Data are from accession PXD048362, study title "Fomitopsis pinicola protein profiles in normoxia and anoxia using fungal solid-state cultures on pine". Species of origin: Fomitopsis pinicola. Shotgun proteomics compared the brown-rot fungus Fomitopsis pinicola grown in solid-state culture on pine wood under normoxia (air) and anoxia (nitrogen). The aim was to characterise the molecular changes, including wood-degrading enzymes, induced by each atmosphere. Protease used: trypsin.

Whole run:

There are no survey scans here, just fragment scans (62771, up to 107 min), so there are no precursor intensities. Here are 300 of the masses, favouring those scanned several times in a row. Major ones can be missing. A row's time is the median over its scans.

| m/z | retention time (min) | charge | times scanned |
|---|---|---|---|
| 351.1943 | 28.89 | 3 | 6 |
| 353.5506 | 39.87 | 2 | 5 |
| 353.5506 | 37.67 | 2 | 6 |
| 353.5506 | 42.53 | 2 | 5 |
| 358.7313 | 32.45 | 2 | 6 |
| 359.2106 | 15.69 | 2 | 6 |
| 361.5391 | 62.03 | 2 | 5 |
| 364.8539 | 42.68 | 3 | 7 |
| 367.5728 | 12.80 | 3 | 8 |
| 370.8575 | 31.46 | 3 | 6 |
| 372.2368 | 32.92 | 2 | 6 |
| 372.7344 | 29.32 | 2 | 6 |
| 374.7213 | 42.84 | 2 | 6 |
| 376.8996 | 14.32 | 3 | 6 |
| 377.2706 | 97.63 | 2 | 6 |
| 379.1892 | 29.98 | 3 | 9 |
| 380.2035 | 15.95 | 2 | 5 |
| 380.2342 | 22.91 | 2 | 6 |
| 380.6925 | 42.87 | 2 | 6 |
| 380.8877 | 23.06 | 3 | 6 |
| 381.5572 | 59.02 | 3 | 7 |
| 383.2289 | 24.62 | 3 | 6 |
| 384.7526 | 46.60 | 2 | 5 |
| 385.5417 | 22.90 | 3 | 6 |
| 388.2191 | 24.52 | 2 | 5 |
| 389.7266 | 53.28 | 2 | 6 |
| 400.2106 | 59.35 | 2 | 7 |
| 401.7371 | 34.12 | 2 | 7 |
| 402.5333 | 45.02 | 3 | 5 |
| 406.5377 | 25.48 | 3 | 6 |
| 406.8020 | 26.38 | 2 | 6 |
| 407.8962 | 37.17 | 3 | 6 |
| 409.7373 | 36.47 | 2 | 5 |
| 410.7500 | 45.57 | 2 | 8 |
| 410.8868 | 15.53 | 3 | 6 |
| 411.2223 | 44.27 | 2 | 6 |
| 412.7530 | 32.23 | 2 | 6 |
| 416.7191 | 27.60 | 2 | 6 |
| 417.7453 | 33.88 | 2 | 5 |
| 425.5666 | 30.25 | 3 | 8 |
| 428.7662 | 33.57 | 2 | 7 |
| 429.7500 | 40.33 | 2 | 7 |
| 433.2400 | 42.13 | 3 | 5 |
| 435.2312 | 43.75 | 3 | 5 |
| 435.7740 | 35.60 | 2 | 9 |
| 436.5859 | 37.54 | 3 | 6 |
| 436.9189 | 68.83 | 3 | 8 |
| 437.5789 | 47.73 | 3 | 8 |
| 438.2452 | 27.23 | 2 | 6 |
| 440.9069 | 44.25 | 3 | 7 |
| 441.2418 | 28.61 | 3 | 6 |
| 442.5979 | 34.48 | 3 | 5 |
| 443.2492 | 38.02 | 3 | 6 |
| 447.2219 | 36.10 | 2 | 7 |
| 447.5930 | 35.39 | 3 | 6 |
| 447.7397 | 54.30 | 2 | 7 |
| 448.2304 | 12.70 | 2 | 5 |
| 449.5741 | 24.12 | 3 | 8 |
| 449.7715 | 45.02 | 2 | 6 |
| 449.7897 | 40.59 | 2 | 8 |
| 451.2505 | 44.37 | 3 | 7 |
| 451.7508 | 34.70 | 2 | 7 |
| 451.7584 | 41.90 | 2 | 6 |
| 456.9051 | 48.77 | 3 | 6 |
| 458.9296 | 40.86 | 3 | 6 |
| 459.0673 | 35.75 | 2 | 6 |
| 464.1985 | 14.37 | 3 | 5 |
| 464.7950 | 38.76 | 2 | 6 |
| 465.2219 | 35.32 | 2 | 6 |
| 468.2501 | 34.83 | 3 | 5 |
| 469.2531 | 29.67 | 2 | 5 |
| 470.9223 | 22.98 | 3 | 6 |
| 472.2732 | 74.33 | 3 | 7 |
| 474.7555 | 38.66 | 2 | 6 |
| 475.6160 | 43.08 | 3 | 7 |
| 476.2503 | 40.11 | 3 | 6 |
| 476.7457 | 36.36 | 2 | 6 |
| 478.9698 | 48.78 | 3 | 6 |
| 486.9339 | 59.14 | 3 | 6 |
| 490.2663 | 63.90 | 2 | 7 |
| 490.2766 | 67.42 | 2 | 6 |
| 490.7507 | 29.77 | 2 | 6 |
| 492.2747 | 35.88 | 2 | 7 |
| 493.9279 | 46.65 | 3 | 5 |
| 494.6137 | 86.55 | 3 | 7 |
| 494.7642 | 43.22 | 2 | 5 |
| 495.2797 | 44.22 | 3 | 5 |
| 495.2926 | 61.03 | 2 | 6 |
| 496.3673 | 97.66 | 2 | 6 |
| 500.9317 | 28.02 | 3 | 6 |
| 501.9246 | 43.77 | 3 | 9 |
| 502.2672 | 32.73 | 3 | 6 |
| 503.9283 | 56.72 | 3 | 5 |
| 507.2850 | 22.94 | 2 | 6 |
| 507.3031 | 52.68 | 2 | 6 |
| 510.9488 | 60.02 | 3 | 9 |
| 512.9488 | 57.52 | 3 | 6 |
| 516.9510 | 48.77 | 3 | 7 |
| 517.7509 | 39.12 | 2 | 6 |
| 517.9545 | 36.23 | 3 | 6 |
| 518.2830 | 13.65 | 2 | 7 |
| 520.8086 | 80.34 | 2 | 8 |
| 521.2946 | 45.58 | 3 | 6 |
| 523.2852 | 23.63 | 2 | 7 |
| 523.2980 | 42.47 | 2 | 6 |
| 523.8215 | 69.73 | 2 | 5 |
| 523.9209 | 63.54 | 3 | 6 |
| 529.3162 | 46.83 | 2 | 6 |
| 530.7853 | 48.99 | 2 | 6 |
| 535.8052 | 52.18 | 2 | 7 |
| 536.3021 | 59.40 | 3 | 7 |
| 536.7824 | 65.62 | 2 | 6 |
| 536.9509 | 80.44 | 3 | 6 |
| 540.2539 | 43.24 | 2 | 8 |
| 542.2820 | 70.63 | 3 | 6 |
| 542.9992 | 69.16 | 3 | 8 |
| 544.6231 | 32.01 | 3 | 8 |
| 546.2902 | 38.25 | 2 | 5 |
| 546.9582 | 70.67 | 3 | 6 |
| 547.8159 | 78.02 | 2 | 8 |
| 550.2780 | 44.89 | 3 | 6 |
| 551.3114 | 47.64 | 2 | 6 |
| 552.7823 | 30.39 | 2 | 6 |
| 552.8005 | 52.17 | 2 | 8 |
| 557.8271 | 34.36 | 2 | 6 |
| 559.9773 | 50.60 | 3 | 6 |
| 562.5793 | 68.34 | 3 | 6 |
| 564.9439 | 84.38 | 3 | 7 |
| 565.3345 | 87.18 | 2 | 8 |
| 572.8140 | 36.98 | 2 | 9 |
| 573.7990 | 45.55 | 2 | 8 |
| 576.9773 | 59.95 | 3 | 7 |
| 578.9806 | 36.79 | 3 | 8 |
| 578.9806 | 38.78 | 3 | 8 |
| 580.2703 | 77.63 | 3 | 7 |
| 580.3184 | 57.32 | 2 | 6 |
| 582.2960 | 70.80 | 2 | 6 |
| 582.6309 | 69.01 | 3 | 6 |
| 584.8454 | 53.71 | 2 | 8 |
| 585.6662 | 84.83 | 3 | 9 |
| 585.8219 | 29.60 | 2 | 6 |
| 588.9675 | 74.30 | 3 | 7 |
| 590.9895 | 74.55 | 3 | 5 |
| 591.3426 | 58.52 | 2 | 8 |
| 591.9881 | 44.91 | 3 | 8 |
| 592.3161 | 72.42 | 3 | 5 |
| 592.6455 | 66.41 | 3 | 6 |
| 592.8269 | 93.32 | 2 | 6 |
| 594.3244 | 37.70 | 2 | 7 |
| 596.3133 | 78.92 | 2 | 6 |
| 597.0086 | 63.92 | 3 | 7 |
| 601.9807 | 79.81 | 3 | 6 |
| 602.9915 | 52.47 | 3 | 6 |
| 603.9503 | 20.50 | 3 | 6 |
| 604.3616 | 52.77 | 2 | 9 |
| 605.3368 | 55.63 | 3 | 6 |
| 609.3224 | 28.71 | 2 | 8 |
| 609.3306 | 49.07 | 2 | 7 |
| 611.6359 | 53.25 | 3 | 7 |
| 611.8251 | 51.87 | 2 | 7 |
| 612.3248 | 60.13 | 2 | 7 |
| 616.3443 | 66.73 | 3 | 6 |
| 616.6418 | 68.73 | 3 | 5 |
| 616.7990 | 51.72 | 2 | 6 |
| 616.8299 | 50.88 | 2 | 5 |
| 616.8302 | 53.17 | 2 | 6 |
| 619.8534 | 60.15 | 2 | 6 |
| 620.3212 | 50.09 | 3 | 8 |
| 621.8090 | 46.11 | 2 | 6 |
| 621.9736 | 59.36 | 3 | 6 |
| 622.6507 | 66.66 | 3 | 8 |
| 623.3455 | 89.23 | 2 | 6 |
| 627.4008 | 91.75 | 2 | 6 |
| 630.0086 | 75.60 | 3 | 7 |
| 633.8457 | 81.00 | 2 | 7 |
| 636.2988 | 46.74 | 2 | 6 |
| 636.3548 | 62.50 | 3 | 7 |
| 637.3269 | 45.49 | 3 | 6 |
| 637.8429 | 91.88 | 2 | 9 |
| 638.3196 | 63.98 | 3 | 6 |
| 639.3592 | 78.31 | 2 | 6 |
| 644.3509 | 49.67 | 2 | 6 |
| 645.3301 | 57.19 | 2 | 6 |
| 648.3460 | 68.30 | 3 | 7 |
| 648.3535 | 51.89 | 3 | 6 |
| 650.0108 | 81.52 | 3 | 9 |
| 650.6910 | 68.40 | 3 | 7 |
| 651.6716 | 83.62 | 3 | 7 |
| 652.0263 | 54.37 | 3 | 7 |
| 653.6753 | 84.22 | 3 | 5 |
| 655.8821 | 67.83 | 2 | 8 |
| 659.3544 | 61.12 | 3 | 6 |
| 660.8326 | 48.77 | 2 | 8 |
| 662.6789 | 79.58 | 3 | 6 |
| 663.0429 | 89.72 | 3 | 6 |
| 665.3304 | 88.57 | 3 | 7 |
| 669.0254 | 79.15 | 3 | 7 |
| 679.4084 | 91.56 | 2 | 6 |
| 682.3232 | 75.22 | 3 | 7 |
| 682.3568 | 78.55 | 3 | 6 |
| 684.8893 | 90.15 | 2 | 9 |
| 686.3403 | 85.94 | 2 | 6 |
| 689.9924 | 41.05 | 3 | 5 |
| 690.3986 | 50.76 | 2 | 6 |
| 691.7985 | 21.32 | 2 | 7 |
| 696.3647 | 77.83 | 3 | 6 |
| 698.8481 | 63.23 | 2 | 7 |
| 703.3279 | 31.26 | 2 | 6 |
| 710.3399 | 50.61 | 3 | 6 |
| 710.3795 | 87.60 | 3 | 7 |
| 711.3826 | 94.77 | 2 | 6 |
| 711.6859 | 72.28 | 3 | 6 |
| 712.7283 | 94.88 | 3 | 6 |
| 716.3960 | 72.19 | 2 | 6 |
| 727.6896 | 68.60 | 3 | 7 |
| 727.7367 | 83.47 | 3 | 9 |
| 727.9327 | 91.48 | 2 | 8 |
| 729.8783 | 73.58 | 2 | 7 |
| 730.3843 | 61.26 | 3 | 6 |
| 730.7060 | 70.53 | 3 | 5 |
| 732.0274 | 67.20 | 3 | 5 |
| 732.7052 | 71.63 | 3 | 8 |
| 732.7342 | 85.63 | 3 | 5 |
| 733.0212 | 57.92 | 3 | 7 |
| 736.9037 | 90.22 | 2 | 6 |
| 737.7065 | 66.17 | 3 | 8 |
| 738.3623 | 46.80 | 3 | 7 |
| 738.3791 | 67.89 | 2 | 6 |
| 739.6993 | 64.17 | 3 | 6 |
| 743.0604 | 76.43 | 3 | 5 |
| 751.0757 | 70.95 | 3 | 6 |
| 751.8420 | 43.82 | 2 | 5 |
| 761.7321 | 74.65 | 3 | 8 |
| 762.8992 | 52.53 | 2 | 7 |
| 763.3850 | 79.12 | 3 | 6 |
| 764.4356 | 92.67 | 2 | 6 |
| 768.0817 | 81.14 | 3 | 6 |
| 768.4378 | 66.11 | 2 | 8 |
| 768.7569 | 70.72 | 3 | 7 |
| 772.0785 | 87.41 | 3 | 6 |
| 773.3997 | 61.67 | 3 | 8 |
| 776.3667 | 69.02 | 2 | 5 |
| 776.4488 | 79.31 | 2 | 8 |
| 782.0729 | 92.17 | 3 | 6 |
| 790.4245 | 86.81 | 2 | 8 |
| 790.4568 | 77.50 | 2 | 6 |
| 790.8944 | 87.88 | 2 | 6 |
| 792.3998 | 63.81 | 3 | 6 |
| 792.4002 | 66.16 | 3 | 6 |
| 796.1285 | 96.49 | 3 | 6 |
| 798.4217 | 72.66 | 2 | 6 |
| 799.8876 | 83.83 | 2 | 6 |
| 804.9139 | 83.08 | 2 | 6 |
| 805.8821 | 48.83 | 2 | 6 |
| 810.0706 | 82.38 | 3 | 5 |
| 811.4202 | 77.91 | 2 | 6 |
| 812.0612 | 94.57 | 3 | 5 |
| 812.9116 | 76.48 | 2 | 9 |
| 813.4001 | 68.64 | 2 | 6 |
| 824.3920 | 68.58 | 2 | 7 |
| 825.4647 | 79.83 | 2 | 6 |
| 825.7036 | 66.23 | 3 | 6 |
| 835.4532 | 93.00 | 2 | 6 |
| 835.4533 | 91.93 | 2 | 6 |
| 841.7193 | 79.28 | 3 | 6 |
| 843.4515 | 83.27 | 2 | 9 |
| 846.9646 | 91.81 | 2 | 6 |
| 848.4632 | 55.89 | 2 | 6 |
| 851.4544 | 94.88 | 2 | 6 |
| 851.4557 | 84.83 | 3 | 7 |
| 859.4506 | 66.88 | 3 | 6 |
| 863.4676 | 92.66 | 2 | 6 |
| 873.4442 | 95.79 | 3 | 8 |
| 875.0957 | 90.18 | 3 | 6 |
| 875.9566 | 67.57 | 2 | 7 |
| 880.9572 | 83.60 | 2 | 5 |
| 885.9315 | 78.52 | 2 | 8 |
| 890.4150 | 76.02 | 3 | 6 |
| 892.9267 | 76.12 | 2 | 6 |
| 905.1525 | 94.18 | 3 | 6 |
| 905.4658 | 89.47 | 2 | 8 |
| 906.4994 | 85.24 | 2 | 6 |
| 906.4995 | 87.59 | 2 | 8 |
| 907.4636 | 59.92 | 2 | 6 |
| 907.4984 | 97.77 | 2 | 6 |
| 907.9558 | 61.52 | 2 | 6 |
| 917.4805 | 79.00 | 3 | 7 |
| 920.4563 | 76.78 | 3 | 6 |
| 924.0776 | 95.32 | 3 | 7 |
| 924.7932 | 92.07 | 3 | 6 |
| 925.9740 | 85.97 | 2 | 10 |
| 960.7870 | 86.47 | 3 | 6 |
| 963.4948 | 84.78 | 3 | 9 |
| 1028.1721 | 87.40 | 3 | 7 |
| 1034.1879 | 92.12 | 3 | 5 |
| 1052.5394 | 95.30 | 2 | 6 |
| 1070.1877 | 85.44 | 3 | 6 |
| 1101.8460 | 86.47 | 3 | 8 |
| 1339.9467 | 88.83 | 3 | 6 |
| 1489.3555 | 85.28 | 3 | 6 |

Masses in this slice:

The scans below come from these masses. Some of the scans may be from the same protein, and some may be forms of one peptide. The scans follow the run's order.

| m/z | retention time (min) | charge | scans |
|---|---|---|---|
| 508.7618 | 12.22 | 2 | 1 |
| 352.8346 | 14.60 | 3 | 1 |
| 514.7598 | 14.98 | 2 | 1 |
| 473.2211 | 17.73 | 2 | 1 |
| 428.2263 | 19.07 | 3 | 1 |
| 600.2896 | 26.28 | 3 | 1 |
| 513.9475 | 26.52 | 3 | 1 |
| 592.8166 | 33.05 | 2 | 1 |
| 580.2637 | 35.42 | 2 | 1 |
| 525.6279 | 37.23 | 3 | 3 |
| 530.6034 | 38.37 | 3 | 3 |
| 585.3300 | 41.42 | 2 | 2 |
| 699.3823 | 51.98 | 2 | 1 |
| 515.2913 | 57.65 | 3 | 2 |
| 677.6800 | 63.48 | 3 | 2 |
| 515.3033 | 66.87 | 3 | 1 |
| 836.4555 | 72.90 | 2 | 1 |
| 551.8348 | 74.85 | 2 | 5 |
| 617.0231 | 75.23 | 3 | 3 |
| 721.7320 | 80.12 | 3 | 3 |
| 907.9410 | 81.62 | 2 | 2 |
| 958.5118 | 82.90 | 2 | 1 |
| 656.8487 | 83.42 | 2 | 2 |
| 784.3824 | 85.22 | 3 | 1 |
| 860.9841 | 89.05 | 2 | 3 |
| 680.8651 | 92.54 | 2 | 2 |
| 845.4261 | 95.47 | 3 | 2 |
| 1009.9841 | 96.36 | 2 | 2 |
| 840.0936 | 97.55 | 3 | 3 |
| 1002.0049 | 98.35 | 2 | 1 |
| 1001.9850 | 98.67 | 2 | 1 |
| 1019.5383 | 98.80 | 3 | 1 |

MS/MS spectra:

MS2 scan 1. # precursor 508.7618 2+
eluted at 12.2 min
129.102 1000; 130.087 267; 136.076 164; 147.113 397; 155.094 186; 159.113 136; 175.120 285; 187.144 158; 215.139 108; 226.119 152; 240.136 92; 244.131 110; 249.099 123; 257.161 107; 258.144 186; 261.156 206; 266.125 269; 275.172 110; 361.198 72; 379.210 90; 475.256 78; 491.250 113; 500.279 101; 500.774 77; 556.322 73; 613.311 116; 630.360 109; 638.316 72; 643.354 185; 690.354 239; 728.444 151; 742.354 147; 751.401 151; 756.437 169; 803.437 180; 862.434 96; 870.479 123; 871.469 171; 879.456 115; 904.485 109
Interpreted peaks: 147.113 is y1 +K, 275.172 is y2 +Q, 475.256 is y4 +AE, 638.316 is y5 +Y, 751.401 is y6 +L, 879.456 is y7 +Q, 266.125 is b2 +HQ, 379.210 is b3 +L, 613.311 is b5 +YA, 742.354 is b6 +E, 129.102 is y1-H2O, 130.087 is y1-NH3, 257.161 is y2-H2O, 258.144 is y2-NH3, 862.434 is y7-NH3, 249.099 is b2-NH3, 361.198 is b3-H2O, 136.076 is imm. Y
What it could be: {"HQLYAEQK": "99%"}
Protein: Fructose-bisphosphate aldolase (FOMPIDRAFT_1050906, S8FLI7, Fomitopsis schrenkii)

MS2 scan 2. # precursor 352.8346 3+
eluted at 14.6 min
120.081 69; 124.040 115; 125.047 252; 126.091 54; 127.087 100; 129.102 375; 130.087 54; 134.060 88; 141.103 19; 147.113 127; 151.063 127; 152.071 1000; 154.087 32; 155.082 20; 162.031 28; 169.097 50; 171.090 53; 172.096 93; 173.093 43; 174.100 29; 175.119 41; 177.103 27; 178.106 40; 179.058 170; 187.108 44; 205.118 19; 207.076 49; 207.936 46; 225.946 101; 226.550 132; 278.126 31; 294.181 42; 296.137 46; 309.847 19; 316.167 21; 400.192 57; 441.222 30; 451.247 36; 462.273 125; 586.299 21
Interpreted peaks: 175.119 is y1 +R, 441.222 is y3 +HE
What it could be: {"QQDLMHER": "80%", "none of these": "20%"}
Protein: CNH-domain-containing protein (FOMPIDRAFT_1142932, S8EEJ6, Fomitopsis schrenkii), if the peptide is right

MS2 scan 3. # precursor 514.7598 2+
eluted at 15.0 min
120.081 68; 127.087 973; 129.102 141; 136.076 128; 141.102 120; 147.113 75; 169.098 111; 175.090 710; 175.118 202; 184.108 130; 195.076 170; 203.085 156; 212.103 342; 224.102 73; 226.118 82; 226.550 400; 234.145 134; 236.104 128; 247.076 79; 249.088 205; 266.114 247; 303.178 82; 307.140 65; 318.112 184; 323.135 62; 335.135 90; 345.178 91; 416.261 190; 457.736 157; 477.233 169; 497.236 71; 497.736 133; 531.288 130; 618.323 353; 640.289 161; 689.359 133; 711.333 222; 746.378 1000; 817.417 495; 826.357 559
Interpreted peaks: 175.118 is y1 +R, 303.178 is y2 +Q, 416.261 is y3 +L, 531.288 is y4 +D, 618.323 is y5 +S, 689.359 is y6 +A, 345.178 is y6^2, 746.378 is y7 +G, 817.417 is y8 +A, 457.736 is y9^2 +P, 212.103 is b2 +NP, 195.076 is b2-NH3, 266.114 is b3-NH3, 323.135 is b4-NH3, 184.108 is a2, 141.102 is int. PA-CO, 169.098 is int. PA, 226.118 is int. PAG
What it could be: {"NPAGASDLQR": "99%"}
Protein: NAD-binding protein (FOMPIDRAFT_61833, S8FC83, Fomitopsis schrenkii)
Likely also present: AMDAYNESK, 2+, precursor 514.72. Ions: 147.113 is y1, 203.085 is b2, 234.145 is y2, 318.112 is b3, 477.233 is y4, 640.289 is y5, 711.333 is y6, 826.357 is y7

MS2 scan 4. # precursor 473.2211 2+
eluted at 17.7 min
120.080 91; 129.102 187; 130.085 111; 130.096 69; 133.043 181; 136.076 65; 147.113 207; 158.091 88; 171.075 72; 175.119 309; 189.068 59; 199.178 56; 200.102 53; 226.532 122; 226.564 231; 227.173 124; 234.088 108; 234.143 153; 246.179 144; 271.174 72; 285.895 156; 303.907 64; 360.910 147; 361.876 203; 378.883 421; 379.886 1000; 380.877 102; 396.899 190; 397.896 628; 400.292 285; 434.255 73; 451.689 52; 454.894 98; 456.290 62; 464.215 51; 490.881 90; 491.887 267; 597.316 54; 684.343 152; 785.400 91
Interpreted peaks: 147.113 is y1 +K, 234.143 is y2 +S, 434.255 is y4 +SI, 597.316 is y5 +Y, 684.343 is y6 +S, 785.400 is y7 +T, 129.102 is y1-H2O, 130.085 is y1-NH3, 133.043 is a1, 234.088 is a2, 464.215 is precursor-H2O^2, 136.076 is imm. Y
What it could be: {"C(+57.02)TSYSISK": "99%"}
Protein: NAD-binding protein (FOMPIDRAFT_61833, S8FC83, Fomitopsis schrenkii)

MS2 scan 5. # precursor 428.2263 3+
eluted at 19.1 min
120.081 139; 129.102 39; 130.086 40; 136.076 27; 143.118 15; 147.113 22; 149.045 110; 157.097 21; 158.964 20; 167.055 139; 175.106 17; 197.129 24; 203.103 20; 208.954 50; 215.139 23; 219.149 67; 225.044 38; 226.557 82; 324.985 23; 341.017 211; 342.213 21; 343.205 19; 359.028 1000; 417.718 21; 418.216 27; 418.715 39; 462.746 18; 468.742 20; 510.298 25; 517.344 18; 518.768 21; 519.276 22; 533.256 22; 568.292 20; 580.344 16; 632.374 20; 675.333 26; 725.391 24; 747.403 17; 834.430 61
Interpreted peaks: 517.344 is y4, 632.374 is y5 +D, 747.403 is y6 +D, 834.430 is y7 +S, 417.718 is y7^2, 518.768 is y9^2 +TT, 568.292 is y10^2 +V, 219.149 is a2, 120.081 is imm. F
What it could be: {"FVTTSDDKTIR": "90%"}
Protein: Pre-mRNA-processing factor 17 (FOMPIDRAFT_1034979, S8EGZ0, Fomitopsis schrenkii)
Likely also present: KVNPAVAAAEDAK, 3+, precursor 428.57. Ions: 147.113 is y1, 342.213 is b3, 510.298 is b5, 533.256 is y5, 675.333 is y7

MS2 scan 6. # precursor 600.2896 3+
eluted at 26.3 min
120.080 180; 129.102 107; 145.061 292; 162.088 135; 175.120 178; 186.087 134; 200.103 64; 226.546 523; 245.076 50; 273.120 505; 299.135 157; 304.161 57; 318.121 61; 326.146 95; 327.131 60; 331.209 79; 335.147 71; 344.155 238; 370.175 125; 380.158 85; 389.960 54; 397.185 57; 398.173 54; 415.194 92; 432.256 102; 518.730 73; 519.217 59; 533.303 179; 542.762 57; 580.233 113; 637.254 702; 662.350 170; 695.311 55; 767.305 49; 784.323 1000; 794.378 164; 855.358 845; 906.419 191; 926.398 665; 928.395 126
Interpreted peaks: 175.120 is y1 +R, 331.209 is y3 +GV, 432.256 is y4 +T, 533.303 is y5 +T, 662.350 is y6 +E, 906.419 is y8 +DE, 695.311 is b7, 794.378 is b8 +V
What it could be: {"GNLEHSGVVDEETTGVR": "90%"}
Protein: Peptidase M20 dimerisation domain-containing protein (FOMPIDRAFT_1029237, S8EDK5, Fomitopsis schrenkii)
Likely also present: SGQAAFGNMC(+57.02)R, 2+, precursor 599.76. Ions: 145.061 is b2, 273.120 is b3, 344.155 is b4, 415.194 is b5, 580.233 is y4, 637.254 is y5, 784.323 is y6, 855.358 is y7, 926.398 is y8

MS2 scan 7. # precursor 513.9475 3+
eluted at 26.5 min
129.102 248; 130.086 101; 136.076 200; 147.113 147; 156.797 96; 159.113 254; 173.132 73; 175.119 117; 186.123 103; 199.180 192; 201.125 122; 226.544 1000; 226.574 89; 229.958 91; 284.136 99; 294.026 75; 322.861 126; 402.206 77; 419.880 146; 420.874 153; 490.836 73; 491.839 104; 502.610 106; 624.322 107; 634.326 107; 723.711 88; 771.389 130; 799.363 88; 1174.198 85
Interpreted peaks: no ion series assigned
What it could be: no confident match

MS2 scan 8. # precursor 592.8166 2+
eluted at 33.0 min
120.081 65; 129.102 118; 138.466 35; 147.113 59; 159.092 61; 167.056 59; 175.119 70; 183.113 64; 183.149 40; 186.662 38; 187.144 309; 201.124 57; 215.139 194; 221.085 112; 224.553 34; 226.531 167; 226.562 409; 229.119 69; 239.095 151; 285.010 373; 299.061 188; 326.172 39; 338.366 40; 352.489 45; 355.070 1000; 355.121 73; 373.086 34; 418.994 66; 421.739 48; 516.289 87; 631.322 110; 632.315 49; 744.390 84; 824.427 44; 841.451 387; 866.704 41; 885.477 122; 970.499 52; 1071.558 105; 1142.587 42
Interpreted peaks: 175.119 is y1 +R, 516.289 is y4 +QNV, 631.322 is y5 +D, 744.390 is y6 +I, 841.451 is y7 +P, 970.499 is y8 +E, 215.139 is b2 +TL, 824.427 is y7-NH3, 326.172 is b3-H2O, 187.144 is a2
What it could be: {"TLEPIDQNVR": "99%"}
Protein: CNH-domain-containing protein (FOMPIDRAFT_1142932, S8EEJ6, Fomitopsis schrenkii)

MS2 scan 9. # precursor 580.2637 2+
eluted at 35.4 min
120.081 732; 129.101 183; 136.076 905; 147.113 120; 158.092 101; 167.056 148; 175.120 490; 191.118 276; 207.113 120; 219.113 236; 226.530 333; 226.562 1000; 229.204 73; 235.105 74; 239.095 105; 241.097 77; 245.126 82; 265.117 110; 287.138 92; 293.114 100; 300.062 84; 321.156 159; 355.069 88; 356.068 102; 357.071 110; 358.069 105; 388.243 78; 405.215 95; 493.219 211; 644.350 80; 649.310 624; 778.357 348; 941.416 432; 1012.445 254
Interpreted peaks: 175.120 is y1 +R, 493.219 is y4 +GTC(+57.02), 649.310 is y6 +GV, 778.357 is y7 +E, 941.416 is y8 +Y, 1012.445 is y9 +A, 219.113 is b2 +FA, 158.092 is y1-NH3, 191.118 is a2, 265.117 is int. YE-CO, 293.114 is int. YE, 120.081 is imm. F, 136.076 is imm. Y
What it could be: {"FAYEGVGTC(+57.02)R": "99%"}
Protein: Dihydroorotate dehydrogenase (quinone), mitochondrial (DAEQUDRAFT_678316, A0A165LLP7, Daedalea quercina)

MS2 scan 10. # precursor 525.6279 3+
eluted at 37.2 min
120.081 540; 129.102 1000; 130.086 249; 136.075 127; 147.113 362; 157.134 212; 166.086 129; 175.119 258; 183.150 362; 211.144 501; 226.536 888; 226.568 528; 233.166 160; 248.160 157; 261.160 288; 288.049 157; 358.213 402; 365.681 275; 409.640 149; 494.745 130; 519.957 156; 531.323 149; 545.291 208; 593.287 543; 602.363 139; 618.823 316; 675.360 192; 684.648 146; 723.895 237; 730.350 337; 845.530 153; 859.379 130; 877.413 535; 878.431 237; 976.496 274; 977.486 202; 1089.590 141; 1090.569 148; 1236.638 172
Interpreted peaks: 147.113 is y1 +K, 248.160 is y2 +T, 593.287 is y7, 730.350 is y8 +H, 365.681 is y8^2, 877.413 is y9 +F, 976.496 is y10 +V, 1089.590 is y11 +L, 545.291 is y11^2, 1236.638 is y12 +F, 618.823 is y12^2, 675.360 is y13^2 +L, 723.895 is y14^2 +P, 845.530 is b7, 129.102 is y1-H2O, 130.086 is y1-NH3, 519.957 is precursor-NH3^3, 183.150 is int. PL-CO, 211.144 is int. PL, 233.166 is int. LF-CO, 261.160 is int. LF, 358.213 is int. PLF, 120.081 is imm. F
What it could be: {"KPLFLVFHGGSGSTK": "99%"}
Protein: Fructose-bisphosphate aldolase (FOMPIDRAFT_1050906, S8FLI7, Fomitopsis schrenkii)

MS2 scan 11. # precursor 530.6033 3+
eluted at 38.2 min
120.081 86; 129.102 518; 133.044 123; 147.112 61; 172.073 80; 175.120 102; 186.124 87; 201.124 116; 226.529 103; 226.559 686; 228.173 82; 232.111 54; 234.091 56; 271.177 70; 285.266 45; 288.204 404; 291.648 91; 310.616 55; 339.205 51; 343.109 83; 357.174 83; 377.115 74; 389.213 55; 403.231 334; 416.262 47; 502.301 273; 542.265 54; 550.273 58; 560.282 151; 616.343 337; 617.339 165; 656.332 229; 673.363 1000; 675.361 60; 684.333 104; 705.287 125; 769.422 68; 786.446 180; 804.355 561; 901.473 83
Interpreted peaks: 288.204 is y2 +RL, 403.231 is y3 +D, 502.301 is y4 +V, 616.343 is y5 +N, 673.363 is y6 +G, 786.446 is y7 +L, 901.473 is y8 +D, 228.173 is b2 +VK, 804.355 is b7, 271.177 is y2-NH3, 656.332 is y6-NH3, 769.422 is y7-NH3, 339.205 is b3-H2O, 172.073 is int. GN, 377.115 is int. C(+57.02)TD, 133.044 is imm. C(cam)
What it could be: {"VKEAC(+57.02)TDLGNVDRL": "99%"}
Protein: Fructose-bisphosphate aldolase (FOMPIDRAFT_1050906, S8FLI7, Fomitopsis schrenkii)

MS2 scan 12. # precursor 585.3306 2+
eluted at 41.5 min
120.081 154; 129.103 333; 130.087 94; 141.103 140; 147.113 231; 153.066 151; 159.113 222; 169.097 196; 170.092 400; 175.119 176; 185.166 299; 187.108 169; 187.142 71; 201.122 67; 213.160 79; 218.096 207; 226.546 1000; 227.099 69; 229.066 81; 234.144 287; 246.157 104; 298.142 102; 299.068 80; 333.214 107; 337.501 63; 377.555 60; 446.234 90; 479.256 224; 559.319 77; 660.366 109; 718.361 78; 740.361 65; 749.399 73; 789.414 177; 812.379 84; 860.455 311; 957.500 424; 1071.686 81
Interpreted peaks: 175.119 is y1 +R, 246.157 is y2 +A, 446.234 is y4 +AE, 559.319 is y5 +L, 660.366 is y6 +T, 789.414 is y7 +E, 860.455 is y8 +A, 957.500 is y9 +P, 479.256 is y9^2, 213.160 is b2 +IV, 185.166 is a2, 298.142 is int. PAE
What it could be: {"IVPAETLAEAR": "99%"}
Protein: Peptidase M20 dimerisation domain-containing protein (FOMPIDRAFT_1029237, S8EDK5, Fomitopsis schrenkii)

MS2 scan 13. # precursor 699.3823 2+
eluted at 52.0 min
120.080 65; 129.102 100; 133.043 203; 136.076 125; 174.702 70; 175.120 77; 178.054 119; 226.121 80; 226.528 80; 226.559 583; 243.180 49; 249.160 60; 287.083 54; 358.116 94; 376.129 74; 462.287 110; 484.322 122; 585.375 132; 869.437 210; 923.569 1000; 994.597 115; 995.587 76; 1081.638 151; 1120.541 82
Interpreted peaks: 175.120 is y1 +R, 484.322 is y4 +PVL, 585.375 is y5 +T, 923.569 is y8 +PQL, 462.287 is y8^2, 994.597 is y9 +A, 1081.638 is y10 +S, 129.102 is a2, 226.121 is int. PQ, 376.129 is int. GC(+57.02)SA, 133.043 is imm. C(cam)
What it could be: {"VGC(+57.02)SAPQLTPVLR": "99%"}
Protein: Uncharacterized protein (FOMPIDRAFT_1027684, S8EPP7, Fomitopsis schrenkii)

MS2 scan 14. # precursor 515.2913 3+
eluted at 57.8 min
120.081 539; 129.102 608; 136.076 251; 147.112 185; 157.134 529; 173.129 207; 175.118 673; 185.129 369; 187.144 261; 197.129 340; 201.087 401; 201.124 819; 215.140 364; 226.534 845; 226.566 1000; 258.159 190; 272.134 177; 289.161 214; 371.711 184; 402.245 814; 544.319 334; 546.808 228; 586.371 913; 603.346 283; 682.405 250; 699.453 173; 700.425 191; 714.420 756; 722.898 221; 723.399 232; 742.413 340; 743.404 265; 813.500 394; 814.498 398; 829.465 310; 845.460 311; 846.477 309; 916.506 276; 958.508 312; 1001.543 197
Interpreted peaks: 175.118 is y1 +R, 289.161 is y2 +N, 402.245 is y3 +I, 586.371 is y5 +AI, 722.898 is y12^2, 700.425 is b6, 829.465 is b7 +D(+14.02), 958.508 is b8 +E, 272.134 is y2-NH3, 682.405 is b6-H2O, 120.081 is imm. F, 723.399 is y12^2 iso1
What it could be: {"VFRLPSD(+14.02)EAIINR": "60%", "VFR(+14.02)LPSDEAIINR": "20%", "VFRLPSDE(+14.02)AIINR": "5%"}
The site of the modification is ambiguous.
Protein: Dihydroorotate dehydrogenase (quinone), mitochondrial (DAEQUDRAFT_678316, A0A165LLP7, Daedalea quercina)

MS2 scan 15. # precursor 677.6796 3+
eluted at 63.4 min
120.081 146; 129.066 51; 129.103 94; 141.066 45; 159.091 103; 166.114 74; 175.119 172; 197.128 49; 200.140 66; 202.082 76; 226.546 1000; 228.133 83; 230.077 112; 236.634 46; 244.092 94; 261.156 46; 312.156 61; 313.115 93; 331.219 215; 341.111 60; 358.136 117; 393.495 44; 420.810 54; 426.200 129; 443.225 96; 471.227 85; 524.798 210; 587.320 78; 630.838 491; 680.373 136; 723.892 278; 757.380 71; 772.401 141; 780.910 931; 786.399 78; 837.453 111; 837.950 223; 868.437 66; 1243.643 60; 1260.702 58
Interpreted peaks: 175.119 is y1 +R, 331.219 is y2 +R, 166.114 is y2^2, 524.798 is y9^2, 630.838 is y11^2 +PD, 680.373 is y12^2 +V, 723.892 is y13^2 +S, 780.910 is y14^2 +N, 837.453 is y15^2 +I, 129.066 is b2 +AG, 244.092 is b3 +D, 358.136 is b4 +N, 1243.643 is y11-NH3, 772.401 is y14-NH3^2, 341.111 is b4-NH3, 197.128 is int. VP, 200.140 is int. NI-CO, 202.082 is int. NS, 228.133 is int. NI, 230.077 is int. DN, 312.156 is int. VPD, 120.081 is imm. F, 837.950 is y15^2 iso1
What it could be: {"AGDNINSVPDVAVVSFDRR": "99%"}
Protein: Peptidase M20 dimerisation domain-containing protein (FOMPIDRAFT_1029237, S8EDK5, Fomitopsis schrenkii)

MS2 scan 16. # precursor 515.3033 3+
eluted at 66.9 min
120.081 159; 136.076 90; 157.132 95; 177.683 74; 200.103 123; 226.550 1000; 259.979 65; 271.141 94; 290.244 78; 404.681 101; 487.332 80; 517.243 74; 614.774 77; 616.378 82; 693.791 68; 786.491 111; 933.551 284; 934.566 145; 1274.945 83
Interpreted peaks: 487.332 is y4, 616.378 is y5 +E, 786.491 is y7 +AV, 933.551 is y8 +F, 271.141 is int. AAQ, 120.081 is imm. F
What it could be: {"GGIAAQIFAVEAIRK": "85%", "none of these": "15%"}
Protein: Peptidase M20 dimerisation domain-containing protein (FOMPIDRAFT_1029237, S8EDK5, Fomitopsis schrenkii)

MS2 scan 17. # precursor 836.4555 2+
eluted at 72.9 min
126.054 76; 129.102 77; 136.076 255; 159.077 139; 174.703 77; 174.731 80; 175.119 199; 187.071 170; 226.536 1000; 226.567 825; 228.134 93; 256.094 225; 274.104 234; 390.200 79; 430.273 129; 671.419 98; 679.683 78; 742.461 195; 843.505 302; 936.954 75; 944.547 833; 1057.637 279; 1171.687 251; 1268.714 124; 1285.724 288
Interpreted peaks: 175.119 is y1 +R, 430.273 is y4 +AAI, 671.419 is y6 +QI, 742.461 is y7 +A, 843.505 is y8 +T, 944.547 is y9 +T, 1057.637 is y10 +L, 1171.687 is y11 +N, 1285.724 is y12 +N, 187.071 is b2 +DA, 274.104 is b3 +S, 1268.714 is y12-NH3, 256.094 is b3-H2O, 159.077 is a2, 228.134 is int. LN
What it could be: {"DASLNNLTTAQIAAIR": "99%"}
Protein: Peptidase M20 dimerisation domain-containing protein (FOMPIDRAFT_1029237, S8EDK5, Fomitopsis schrenkii)

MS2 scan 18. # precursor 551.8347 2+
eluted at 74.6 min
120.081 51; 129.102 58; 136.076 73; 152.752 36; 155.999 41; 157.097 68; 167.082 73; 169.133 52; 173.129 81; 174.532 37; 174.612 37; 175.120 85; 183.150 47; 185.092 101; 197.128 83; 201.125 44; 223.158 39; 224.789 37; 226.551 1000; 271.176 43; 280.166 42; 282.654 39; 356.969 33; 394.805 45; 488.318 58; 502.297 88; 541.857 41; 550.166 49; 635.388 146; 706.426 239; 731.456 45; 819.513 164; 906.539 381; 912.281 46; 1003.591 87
Interpreted peaks: 175.120 is y1 +R, 488.318 is y4 +TVL, 635.388 is y5 +F, 706.426 is y6 +A, 819.513 is y7 +L, 906.539 is y8 +S, 1003.591 is y9 +P, 502.297 is y9^2, 197.128 is b2 +VP, 271.176 is y2-NH3, 169.133 is a2, 157.097 is int. PS-CO, 167.082 is int. PS-H2O, 173.129 is int. SL-CO, 185.092 is int. PS, 201.125 is int. SL, 120.081 is imm. F
What it could be: {"VPSLAFTVLR": "99%"}
Protein: Peptidase M20 dimerisation domain-containing protein (FOMPIDRAFT_1029237, S8EDK5, Fomitopsis schrenkii)

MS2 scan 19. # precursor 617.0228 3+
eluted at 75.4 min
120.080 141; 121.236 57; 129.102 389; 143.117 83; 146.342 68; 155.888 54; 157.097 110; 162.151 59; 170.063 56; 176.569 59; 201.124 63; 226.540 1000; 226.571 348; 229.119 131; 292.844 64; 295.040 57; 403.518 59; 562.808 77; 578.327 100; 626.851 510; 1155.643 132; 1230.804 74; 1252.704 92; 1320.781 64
Interpreted peaks: 1155.643 is y11, 578.327 is y11^2, 1252.704 is y12 +P, 626.851 is y12^2, 157.097 is b2 +GV, 129.102 is a2
What it could be: {"GVLDIVPPGVLTGDNVRK": "60%", "none of these": "40%"}
Protein: Fructose-bisphosphate aldolase (FOMPIDRAFT_1050906, S8FLI7, Fomitopsis schrenkii), if the peptide is right

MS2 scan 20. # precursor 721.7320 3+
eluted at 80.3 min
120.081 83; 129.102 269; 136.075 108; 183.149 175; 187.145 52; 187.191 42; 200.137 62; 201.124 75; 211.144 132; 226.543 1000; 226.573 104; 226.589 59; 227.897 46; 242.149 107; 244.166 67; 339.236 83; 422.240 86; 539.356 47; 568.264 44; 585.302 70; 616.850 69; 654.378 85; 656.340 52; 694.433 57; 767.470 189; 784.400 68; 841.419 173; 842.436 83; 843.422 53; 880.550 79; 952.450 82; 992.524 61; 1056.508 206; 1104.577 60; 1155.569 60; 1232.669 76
Interpreted peaks: 422.240 is y4, 585.302 is y5 +Y, 656.340 is y6 +A, 784.400 is y8 +GA, 841.419 is y9 +G, 1056.508 is y11 +SQ, 1155.569 is y12 +V, 654.378 is b6, 767.470 is b7 +I, 880.550 is b8 +I, 129.102 is y1-H2O, 952.450 is y10-NH3, 201.124 is a2, 120.081 is imm. F, 136.075 is imm. Y
What it could be: {"DIKSPIIIQVSQGGAAYFAGK": "99%"}
Protein: Fructose-bisphosphate aldolase (FOMPIDRAFT_1050906, S8FLI7, Fomitopsis schrenkii)

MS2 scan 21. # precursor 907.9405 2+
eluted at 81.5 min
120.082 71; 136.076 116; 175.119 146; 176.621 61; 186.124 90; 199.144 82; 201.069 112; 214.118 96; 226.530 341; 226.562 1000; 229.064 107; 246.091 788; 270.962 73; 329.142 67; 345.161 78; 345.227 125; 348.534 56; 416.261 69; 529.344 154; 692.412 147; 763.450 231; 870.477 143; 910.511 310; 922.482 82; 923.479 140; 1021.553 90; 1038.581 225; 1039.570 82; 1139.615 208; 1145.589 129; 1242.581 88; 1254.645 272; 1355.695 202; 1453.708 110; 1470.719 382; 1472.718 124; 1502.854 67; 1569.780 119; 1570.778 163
Interpreted peaks: 175.119 is y1 +R, 345.227 is y3 +GI, 416.261 is y4 +A, 529.344 is y5 +L, 692.412 is y6 +Y, 763.450 is y7 +A, 910.511 is y8 +F, 1038.581 is y9 +Q, 1139.615 is y10 +T, 1254.645 is y11 +D, 1355.695 is y12 +T, 1470.719 is y13 +D, 1569.780 is y14 +V, 246.091 is b2 +MN, 345.161 is b3 +V, 1021.553 is y9-NH3, 1453.708 is y13-NH3, 229.064 is b2-NH3, 186.124 is int. NV-CO, 214.118 is int. NV, 120.082 is imm. F, 136.076 is imm. Y, 1570.778 is y14 iso1
What it could be: {"MNVDTDTQFAYLAGIR": "99%"}
Protein: Fructose-bisphosphate aldolase (FOMPIDRAFT_1050906, S8FLI7, Fomitopsis schrenkii)

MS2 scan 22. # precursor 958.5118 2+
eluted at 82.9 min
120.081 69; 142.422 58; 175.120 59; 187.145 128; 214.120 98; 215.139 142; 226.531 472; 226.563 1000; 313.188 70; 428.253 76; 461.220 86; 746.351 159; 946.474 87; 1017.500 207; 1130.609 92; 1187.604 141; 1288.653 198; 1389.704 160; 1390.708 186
Interpreted peaks: 461.220 is y4, 746.351 is y7 +GLD, 946.474 is y9 +SI, 1017.500 is y10 +A, 1130.609 is y11 +L, 1187.604 is y12 +G, 1288.653 is y13 +T, 1389.704 is y14 +T, 215.139 is b2 +TI, 428.253 is b4 +VN, 187.145 is a2, 214.120 is int. VN, 313.188 is int. VNV, 1390.708 is y14 iso1
What it could be: {"TIVNVTTGLASIGLDC(+57.02)GPK": "85%", "TIVNVTTGLASLGLDC(+57.02)GPK": "15%"}
I/L variants: identical fragment masses.
Protein: NAD-binding protein (FOMPIDRAFT_61833, S8FC83, Fomitopsis schrenkii)

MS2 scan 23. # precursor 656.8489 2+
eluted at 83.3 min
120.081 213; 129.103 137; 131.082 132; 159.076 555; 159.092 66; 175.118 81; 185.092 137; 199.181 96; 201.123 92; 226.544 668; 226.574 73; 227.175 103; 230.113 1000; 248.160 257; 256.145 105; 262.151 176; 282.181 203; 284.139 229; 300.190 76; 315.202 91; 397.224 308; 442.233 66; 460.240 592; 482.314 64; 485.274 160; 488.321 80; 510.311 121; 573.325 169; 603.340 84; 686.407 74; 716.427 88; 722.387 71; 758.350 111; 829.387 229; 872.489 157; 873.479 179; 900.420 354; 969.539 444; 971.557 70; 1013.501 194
Interpreted peaks: 175.118 is y1 +R, 262.151 is y2 +S, 758.350 is y6, 829.387 is y7 +A, 900.420 is y8 +A, 1013.501 is y9 +L, 201.123 is b2 +LS, 300.190 is b3 +V, 282.181 is b3-H2O, 120.081 is imm. F
What it could be: {"LSVLAASFFDSR": "99%"}
Protein: Uncharacterized protein (FOMPIDRAFT_1027684, S8EPP7, Fomitopsis schrenkii)
Likely also present: TGALPWLLPDTK, 2+, precursor 656.37. Ions: 159.076 is b2, 230.113 is b3, 248.160 is y2, 460.240 is y4, 573.325 is y5, 686.407 is y6, 872.489 is y7, 969.539 is y8

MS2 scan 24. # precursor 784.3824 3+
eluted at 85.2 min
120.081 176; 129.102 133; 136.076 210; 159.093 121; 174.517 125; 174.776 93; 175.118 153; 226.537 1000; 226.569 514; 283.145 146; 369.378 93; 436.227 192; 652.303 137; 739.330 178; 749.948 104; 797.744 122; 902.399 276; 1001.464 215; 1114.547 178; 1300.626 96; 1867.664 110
Interpreted peaks: 175.118 is y1 +R, 436.227 is y3 +NF, 652.303 is y5 +TD, 739.330 is y6 +S, 902.399 is y7 +Y, 1001.464 is y8 +V, 1114.547 is y9 +L, 283.145 is a2, 120.081 is imm. F, 136.076 is imm. Y
What it could be: {"YFAAQSLDNQVLVYSTDNFR": "90%"}
Protein: Pre-mRNA-processing factor 17 (FOMPIDRAFT_1034979, S8EGZ0, Fomitopsis schrenkii)

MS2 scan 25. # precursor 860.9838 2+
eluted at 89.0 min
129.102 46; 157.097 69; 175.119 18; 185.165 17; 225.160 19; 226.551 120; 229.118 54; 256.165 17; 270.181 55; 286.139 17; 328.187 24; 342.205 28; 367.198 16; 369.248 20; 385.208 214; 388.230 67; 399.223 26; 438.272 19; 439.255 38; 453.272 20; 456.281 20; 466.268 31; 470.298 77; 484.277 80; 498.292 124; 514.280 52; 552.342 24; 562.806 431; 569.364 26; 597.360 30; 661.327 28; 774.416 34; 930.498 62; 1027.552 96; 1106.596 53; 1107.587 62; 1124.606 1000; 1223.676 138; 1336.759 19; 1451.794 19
Interpreted peaks: 175.119 is y1 +R, 388.230 is y3 +NV, 661.327 is y6 +TGD, 774.416 is y7 +L, 930.498 is y9 +GV, 1027.552 is y10 +P, 514.280 is y10^2, 1124.606 is y11 +P, 562.806 is y11^2, 1223.676 is y12 +V, 1336.759 is y13 +I, 1451.794 is y14 +D, 157.097 is b2 +GV, 270.181 is b3 +L, 385.208 is b4 +D, 498.292 is b5 +I, 597.360 is b6 +V, 1106.596 is y11-H2O, 1107.587 is y11-NH3, 367.198 is b4-H2O, 129.102 is a2, 470.298 is a5, 569.364 is a6, 229.118 is int. LD, 328.187 is int. VLD, 342.205 is int. LDI
What it could be: {"GVLDIVPPGVLTGDNVR": "99%"}
Protein: Fructose-bisphosphate aldolase (FOMPIDRAFT_1050906, S8FLI7, Fomitopsis schrenkii)

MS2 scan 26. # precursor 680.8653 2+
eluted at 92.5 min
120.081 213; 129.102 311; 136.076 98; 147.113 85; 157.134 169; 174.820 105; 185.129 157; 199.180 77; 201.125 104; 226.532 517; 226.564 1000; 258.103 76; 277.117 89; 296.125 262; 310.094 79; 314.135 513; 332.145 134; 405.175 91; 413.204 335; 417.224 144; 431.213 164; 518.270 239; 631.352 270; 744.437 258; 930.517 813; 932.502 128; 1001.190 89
Interpreted peaks: 417.224 is y4, 518.270 is y5 +T, 631.352 is y6 +I, 744.437 is y7 +L, 930.517 is y8 +W, 332.145 is b3 +(+42.01)-STT, 431.213 is b4 +V, 314.135 is b3-H2O, 413.204 is b4-H2O, 201.125 is int. TV
What it could be: {"(+42.01)-STTVWLITGANR": "99%"}
Protein: NAD-binding protein (FOMPIDRAFT_61833, S8FC83, Fomitopsis schrenkii)

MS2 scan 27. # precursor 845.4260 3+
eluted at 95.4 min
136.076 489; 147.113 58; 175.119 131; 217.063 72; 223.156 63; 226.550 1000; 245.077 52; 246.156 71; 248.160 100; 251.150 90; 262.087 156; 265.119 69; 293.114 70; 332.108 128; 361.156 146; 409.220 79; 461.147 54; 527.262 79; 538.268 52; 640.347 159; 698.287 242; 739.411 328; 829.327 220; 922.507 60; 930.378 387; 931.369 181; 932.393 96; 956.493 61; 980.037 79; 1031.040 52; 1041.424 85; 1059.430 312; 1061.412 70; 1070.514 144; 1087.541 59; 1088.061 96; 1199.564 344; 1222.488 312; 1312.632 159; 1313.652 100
Interpreted peaks: 147.113 is y1 +K, 248.160 is y2 +T, 1087.541 is y19^2, 262.087 is b2 +M(+15.99)N, 361.156 is b3 +V, 136.076 is imm. Y
What it could be: {"M(+15.99)NVDTDTQFAYLAGIRDFVLTK": "60%", "none of these": "40%"}
Protein: Fructose-bisphosphate aldolase (FOMPIDRAFT_1050906, S8FLI7, Fomitopsis schrenkii), if the peptide is right
Likely also present: HIFELVTDDELYETMC(+57.02)EYAR, 3+, precursor 845.38. Ions: 175.119 is y1, 246.156 is y2, 251.150 is b2, 409.220 is y3, 527.262 is b4, 640.347 is b5, 739.411 is b6, 829.327 is y6, 930.378 is y7, 1070.514 is b9, 1199.564 is b10, 1222.488 is y9

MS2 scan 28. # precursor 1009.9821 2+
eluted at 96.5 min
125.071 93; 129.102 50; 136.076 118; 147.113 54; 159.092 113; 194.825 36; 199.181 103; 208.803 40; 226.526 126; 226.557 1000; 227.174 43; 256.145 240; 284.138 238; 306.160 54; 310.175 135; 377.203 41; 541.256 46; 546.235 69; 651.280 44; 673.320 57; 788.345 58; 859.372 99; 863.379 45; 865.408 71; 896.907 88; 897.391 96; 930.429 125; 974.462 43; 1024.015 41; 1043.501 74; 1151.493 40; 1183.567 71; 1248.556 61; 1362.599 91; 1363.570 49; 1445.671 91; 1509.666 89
Interpreted peaks: 147.113 is y1 +K, 310.175 is y2 +Y, 673.320 is y5 +EAY, 788.345 is y6 +D, 859.372 is y7 +A, 930.429 is y8 +A, 1043.501 is y9 +L, 1362.599 is y12 +DGM(+15.99), 1509.666 is y13 +F, 896.907 is y15^2 +PW, 227.174 is b2 +LL, 129.102 is y1-H2O, 1183.567 is y11-CH4SO, 199.181 is a2, 546.235 is int. PWFD, 136.076 is imm. Y, 159.092 is imm. W
What it could be: {"LLPWFDGM(+15.99)LAADEAYYK": "99%"}
Protein: Fructose-bisphosphate aldolase (FOMPIDRAFT_1050906, S8FLI7, Fomitopsis schrenkii)

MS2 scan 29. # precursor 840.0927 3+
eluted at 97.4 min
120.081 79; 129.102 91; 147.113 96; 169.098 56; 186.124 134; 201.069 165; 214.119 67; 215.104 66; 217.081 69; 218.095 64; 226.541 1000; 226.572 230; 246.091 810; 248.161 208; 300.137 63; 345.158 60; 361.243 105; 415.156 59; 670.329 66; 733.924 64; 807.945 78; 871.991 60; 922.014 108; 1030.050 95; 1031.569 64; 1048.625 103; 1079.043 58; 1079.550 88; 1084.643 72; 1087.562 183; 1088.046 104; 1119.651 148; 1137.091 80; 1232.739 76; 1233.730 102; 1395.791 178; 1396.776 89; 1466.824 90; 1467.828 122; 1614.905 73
Compared with scan 21, the neutral mass is about 703.39 Da heavier. Shared peaks include that scan's b2 and b3. Shifted by that mass: scan 21's y3 to 1048.625 (y9 here), y4 to 1119.651 (y10 here), y5 to 1232.739 (y11 here), y6 to 1395.791 (y12 here), y7 to 1466.824 (y13 here).
Interpreted peaks: 147.113 is y1 +K, 248.161 is y2 +T, 361.243 is y3 +L, 1048.625 is y9, 1119.651 is y10 +A, 1232.739 is y11 +L, 1395.791 is y12 +Y, 1466.824 is y13 +A, 733.924 is y13^2, 922.014 is y16^2 +TQF, 1030.050 is y18^2 +TD, 1087.562 is y19^2 +D, 1137.091 is y20^2 +V, 246.091 is b2 +MN, 345.158 is b3 +V, 129.102 is y1-H2O, 1031.569 is y9-NH3, 1079.043 is y19-NH3^2, 218.095 is a2, 186.124 is int. NV-CO, 214.119 is int. NV, 215.104 is int. VD, 217.081 is int. DT, 120.081 is imm. F, 1079.550 is y19-NH3^2 iso1, 1467.828 is y13 iso1
What it could be: {"MNVDTDTQFAYLAGIRDFVLTK": "99%"}
Protein: Fructose-bisphosphate aldolase (FOMPIDRAFT_1050906, S8FLI7, Fomitopsis schrenkii)

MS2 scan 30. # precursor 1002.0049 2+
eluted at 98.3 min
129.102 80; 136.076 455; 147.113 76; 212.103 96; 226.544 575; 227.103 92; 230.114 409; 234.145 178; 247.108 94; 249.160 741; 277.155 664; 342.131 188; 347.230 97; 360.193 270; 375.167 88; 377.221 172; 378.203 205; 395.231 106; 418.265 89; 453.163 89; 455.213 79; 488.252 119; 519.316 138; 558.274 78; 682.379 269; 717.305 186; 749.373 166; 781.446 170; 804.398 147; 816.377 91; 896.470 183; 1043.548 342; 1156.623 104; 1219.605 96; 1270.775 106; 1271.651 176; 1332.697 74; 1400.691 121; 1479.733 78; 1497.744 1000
Interpreted peaks: 147.113 is y1 +K, 234.145 is y2 +S, 347.230 is y3 +L, 418.265 is y4 +A, 519.316 is y5 +T, 682.379 is y6 +Y, 781.446 is y7 +V, 896.470 is y8 +D, 1043.548 is y9 +F, 1156.623 is y10 +I, 1271.651 is y11 +D, 1400.691 is y12 +E, 1497.744 is y13 +P, 749.373 is y13^2, 277.155 is b2 +LY, 378.203 is b3 +T, 129.102 is y1-H2O, 1479.733 is y13-H2O, 804.398 is y14-H2O^2, 360.193 is b3-H2O, 488.252 is b4-H2O, 249.160 is a2, 212.103 is int. TQ-H2O, 227.103 is int. PE, 230.114 is int. TQ, 342.131 is int. PED, 455.213 is int. PEDI, 717.305 is int. PEDIFD, 136.076 is imm. Y
What it could be: {"LYTQPEDIFDVYTALSK": "99%"}
Protein: Fructose-bisphosphate aldolase (FOMPIDRAFT_1050906, S8FLI7, Fomitopsis schrenkii)

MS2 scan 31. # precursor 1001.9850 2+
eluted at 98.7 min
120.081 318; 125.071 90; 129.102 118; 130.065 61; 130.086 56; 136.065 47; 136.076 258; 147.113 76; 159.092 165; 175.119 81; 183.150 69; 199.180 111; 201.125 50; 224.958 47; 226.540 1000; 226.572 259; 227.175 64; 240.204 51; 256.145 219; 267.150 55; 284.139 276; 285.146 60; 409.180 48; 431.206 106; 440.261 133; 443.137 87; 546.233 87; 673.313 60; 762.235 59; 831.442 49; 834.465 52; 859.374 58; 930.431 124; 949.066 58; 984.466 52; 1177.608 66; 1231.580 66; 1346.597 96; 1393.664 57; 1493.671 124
Relative to scan 28, this peptide measures about 15.99 Da lighter. The peaks in common include scan 28's b2, y1, y5, y7 and y8. Shifted by that mass: that scan's y12 to 1346.597, y13 to 1493.671.
Interpreted peaks: 147.113 is y1 +K, 673.313 is y5, 859.374 is y7 +AD, 930.431 is y8 +A, 1231.580 is y11 +GML, 1346.597 is y12 +D, 1493.671 is y13 +F, 227.175 is b2 +LL, 129.102 is y1-H2O, 130.086 is y1-NH3, 199.180 is a2, 431.206 is int. PWF, 546.233 is int. PWFD, 120.081 is imm. F, 136.076 is imm. Y, 159.092 is imm. W
What it could be: {"LLPWFDGMLAADEAYYK": "99%"}
Protein: Fructose-bisphosphate aldolase (FOMPIDRAFT_1050906, S8FLI7, Fomitopsis schrenkii)

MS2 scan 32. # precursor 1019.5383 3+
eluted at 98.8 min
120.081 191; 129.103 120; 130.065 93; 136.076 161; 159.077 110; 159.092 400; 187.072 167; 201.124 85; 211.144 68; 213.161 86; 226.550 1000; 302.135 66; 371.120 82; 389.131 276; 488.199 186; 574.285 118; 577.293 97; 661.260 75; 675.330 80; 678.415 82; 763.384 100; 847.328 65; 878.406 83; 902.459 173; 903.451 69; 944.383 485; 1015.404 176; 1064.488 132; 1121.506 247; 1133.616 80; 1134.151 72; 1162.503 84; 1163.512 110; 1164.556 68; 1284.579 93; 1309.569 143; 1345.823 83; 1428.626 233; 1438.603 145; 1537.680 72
Interpreted peaks: 574.285 is y6, 675.330 is y7 +T, 902.459 is y10 +GGL, 129.103 is y1-H2O
What it could be: {"TALGGEGAVLETTESAAGILTVIGGLTPADSGK": "60%", "none of these": "40%"}
Protein: NAD-binding protein (FOMPIDRAFT_61833, S8FC83, Fomitopsis schrenkii), if the peptide is right

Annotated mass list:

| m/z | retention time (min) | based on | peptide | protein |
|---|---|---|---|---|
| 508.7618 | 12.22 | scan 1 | HQLYAEQK | Fructose-bisphosphate aldolase (S8FLI7) |
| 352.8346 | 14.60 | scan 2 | QQDLMHER (uncertain) | CNH-domain-containing protein (S8EEJ6), if the peptide is right |
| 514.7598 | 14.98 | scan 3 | NPAGASDLQR | NAD-binding protein (S8FC83) |
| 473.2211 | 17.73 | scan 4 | C(+57.02)TSYSISK | NAD-binding protein (S8FC83) |
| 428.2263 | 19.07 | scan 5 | FVTTSDDKTIR | Pre-mRNA-processing factor 17 (S8EGZ0) |
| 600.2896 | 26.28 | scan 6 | GNLEHSGVVDEETTGVR | Peptidase M20 dimerisation domain-containing protein (S8EDK5) |
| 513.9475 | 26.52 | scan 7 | no label | - |
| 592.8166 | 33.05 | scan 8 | TLEPIDQNVR | CNH-domain-containing protein (S8EEJ6) |
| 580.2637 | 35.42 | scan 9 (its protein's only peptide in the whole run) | FAYEGVGTC(+57.02)R | Dihydroorotate dehydrogenase (quinone), mitochondrial (A0A165LLP7) (rests on one peptide) |
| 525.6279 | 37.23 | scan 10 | KPLFLVFHGGSGSTK | Fructose-bisphosphate aldolase (S8FLI7) |
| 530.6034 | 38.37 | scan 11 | VKEAC(+57.02)TDLGNVDRL | Fructose-bisphosphate aldolase (S8FLI7) |
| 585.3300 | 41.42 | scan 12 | IVPAETLAEAR | Peptidase M20 dimerisation domain-containing protein (S8EDK5) |
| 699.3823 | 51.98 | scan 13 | VGC(+57.02)SAPQLTPVLR | Uncharacterized protein (S8EPP7) |
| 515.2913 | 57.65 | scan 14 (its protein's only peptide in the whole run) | VFRLPSD(+14.02)EAIINR (site uncertain) | Dihydroorotate dehydrogenase (quinone), mitochondrial (A0A165LLP7) (rests on one peptide) |
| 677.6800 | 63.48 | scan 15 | AGDNINSVPDVAVVSFDRR | Peptidase M20 dimerisation domain-containing protein (S8EDK5) |
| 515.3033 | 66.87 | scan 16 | GGIAAQIFAVEAIRK | Peptidase M20 dimerisation domain-containing protein (S8EDK5) |
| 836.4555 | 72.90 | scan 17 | DASLNNLTTAQIAAIR | Peptidase M20 dimerisation domain-containing protein (S8EDK5) |
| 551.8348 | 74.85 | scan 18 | VPSLAFTVLR | Peptidase M20 dimerisation domain-containing protein (S8EDK5) |
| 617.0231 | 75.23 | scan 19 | GVLDIVPPGVLTGDNVRK (uncertain) | Fructose-bisphosphate aldolase (S8FLI7), if the peptide is right |
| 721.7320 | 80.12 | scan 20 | DIKSPIIIQVSQGGAAYFAGK | Fructose-bisphosphate aldolase (S8FLI7) |
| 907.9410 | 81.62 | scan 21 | MNVDTDTQFAYLAGIR | Fructose-bisphosphate aldolase (S8FLI7) |
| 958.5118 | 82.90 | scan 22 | TIVNVTTGLASIGLDC(+57.02)GPK | NAD-binding protein (S8FC83) |
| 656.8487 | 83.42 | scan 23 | LSVLAASFFDSR | Uncharacterized protein (S8EPP7) |
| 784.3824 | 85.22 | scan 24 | YFAAQSLDNQVLVYSTDNFR | Pre-mRNA-processing factor 17 (S8EGZ0) |
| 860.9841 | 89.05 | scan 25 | GVLDIVPPGVLTGDNVR | Fructose-bisphosphate aldolase (S8FLI7) |
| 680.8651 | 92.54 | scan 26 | (+42.01)-STTVWLITGANR | NAD-binding protein (S8FC83) |
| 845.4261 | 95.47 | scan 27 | M(+15.99)NVDTDTQFAYLAGIRDFVLTK (uncertain) | Fructose-bisphosphate aldolase (S8FLI7), if the peptide is right |
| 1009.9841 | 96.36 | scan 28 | LLPWFDGM(+15.99)LAADEAYYK | Fructose-bisphosphate aldolase (S8FLI7) |
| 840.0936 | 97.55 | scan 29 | MNVDTDTQFAYLAGIRDFVLTK | Fructose-bisphosphate aldolase (S8FLI7) |
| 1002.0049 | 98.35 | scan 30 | LYTQPEDIFDVYTALSK | Fructose-bisphosphate aldolase (S8FLI7) |
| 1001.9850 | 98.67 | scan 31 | LLPWFDGMLAADEAYYK | Fructose-bisphosphate aldolase (S8FLI7) |
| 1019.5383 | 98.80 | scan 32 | TALGGEGAVLETTESAAGILTVIGGLTPADSGK (uncertain) | NAD-binding protein (S8FC83), if the peptide is right |

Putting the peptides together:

- Scans 1, 10, 11, 20, 21, 25, 28, 29, 30 and 31: 9 peptides of Fructose-bisphosphate aldolase (FOMPIDRAFT_1050906, S8FLI7, Fomitopsis schrenkii). These scans cover residues 2-18, 51-71, 114-130, 194-210, 243-250, 255-269, 283-304 and 343-356 of its 356 residues. Scans 19 and 27 may belong here too.
- Scans 3, 4, 22 and 26: 4 peptides of NAD-binding protein (FOMPIDRAFT_61833, S8FC83, Fomitopsis schrenkii). These scans cover residues 2-13, 38-47 and 138-164 of its 236 residues. Scan 32 may belong here too.
- Scans 5 and 24: 2 peptides of Pre-mRNA-processing factor 17 (FOMPIDRAFT_1034979, S8EGZ0, Fomitopsis schrenkii). These scans cover residues 442-452 and 484-503 of its 599 residues.
- Scans 6, 12, 15, 16, 17 and 18: 6 peptides of Peptidase M20 dimerisation domain-containing protein (FOMPIDRAFT_1029237, S8EDK5, Fomitopsis schrenkii). These scans cover residues 6-21, 150-164, 171-187 and 283-322 of its 447 residues.
- Scans 9 and 14: 2 peptides of Dihydroorotate dehydrogenase (quinone), mitochondrial (DAEQUDRAFT_678316, A0A165LLP7, Daedalea quercina). These scans cover residues 168-180 and 415-424 of its 518 residues.
- Scans 13 and 23: 2 peptides of Uncharacterized protein (FOMPIDRAFT_1027684, S8EPP7, Fomitopsis schrenkii). These scans cover residues 87-98 and 130-142 of its 438 residues.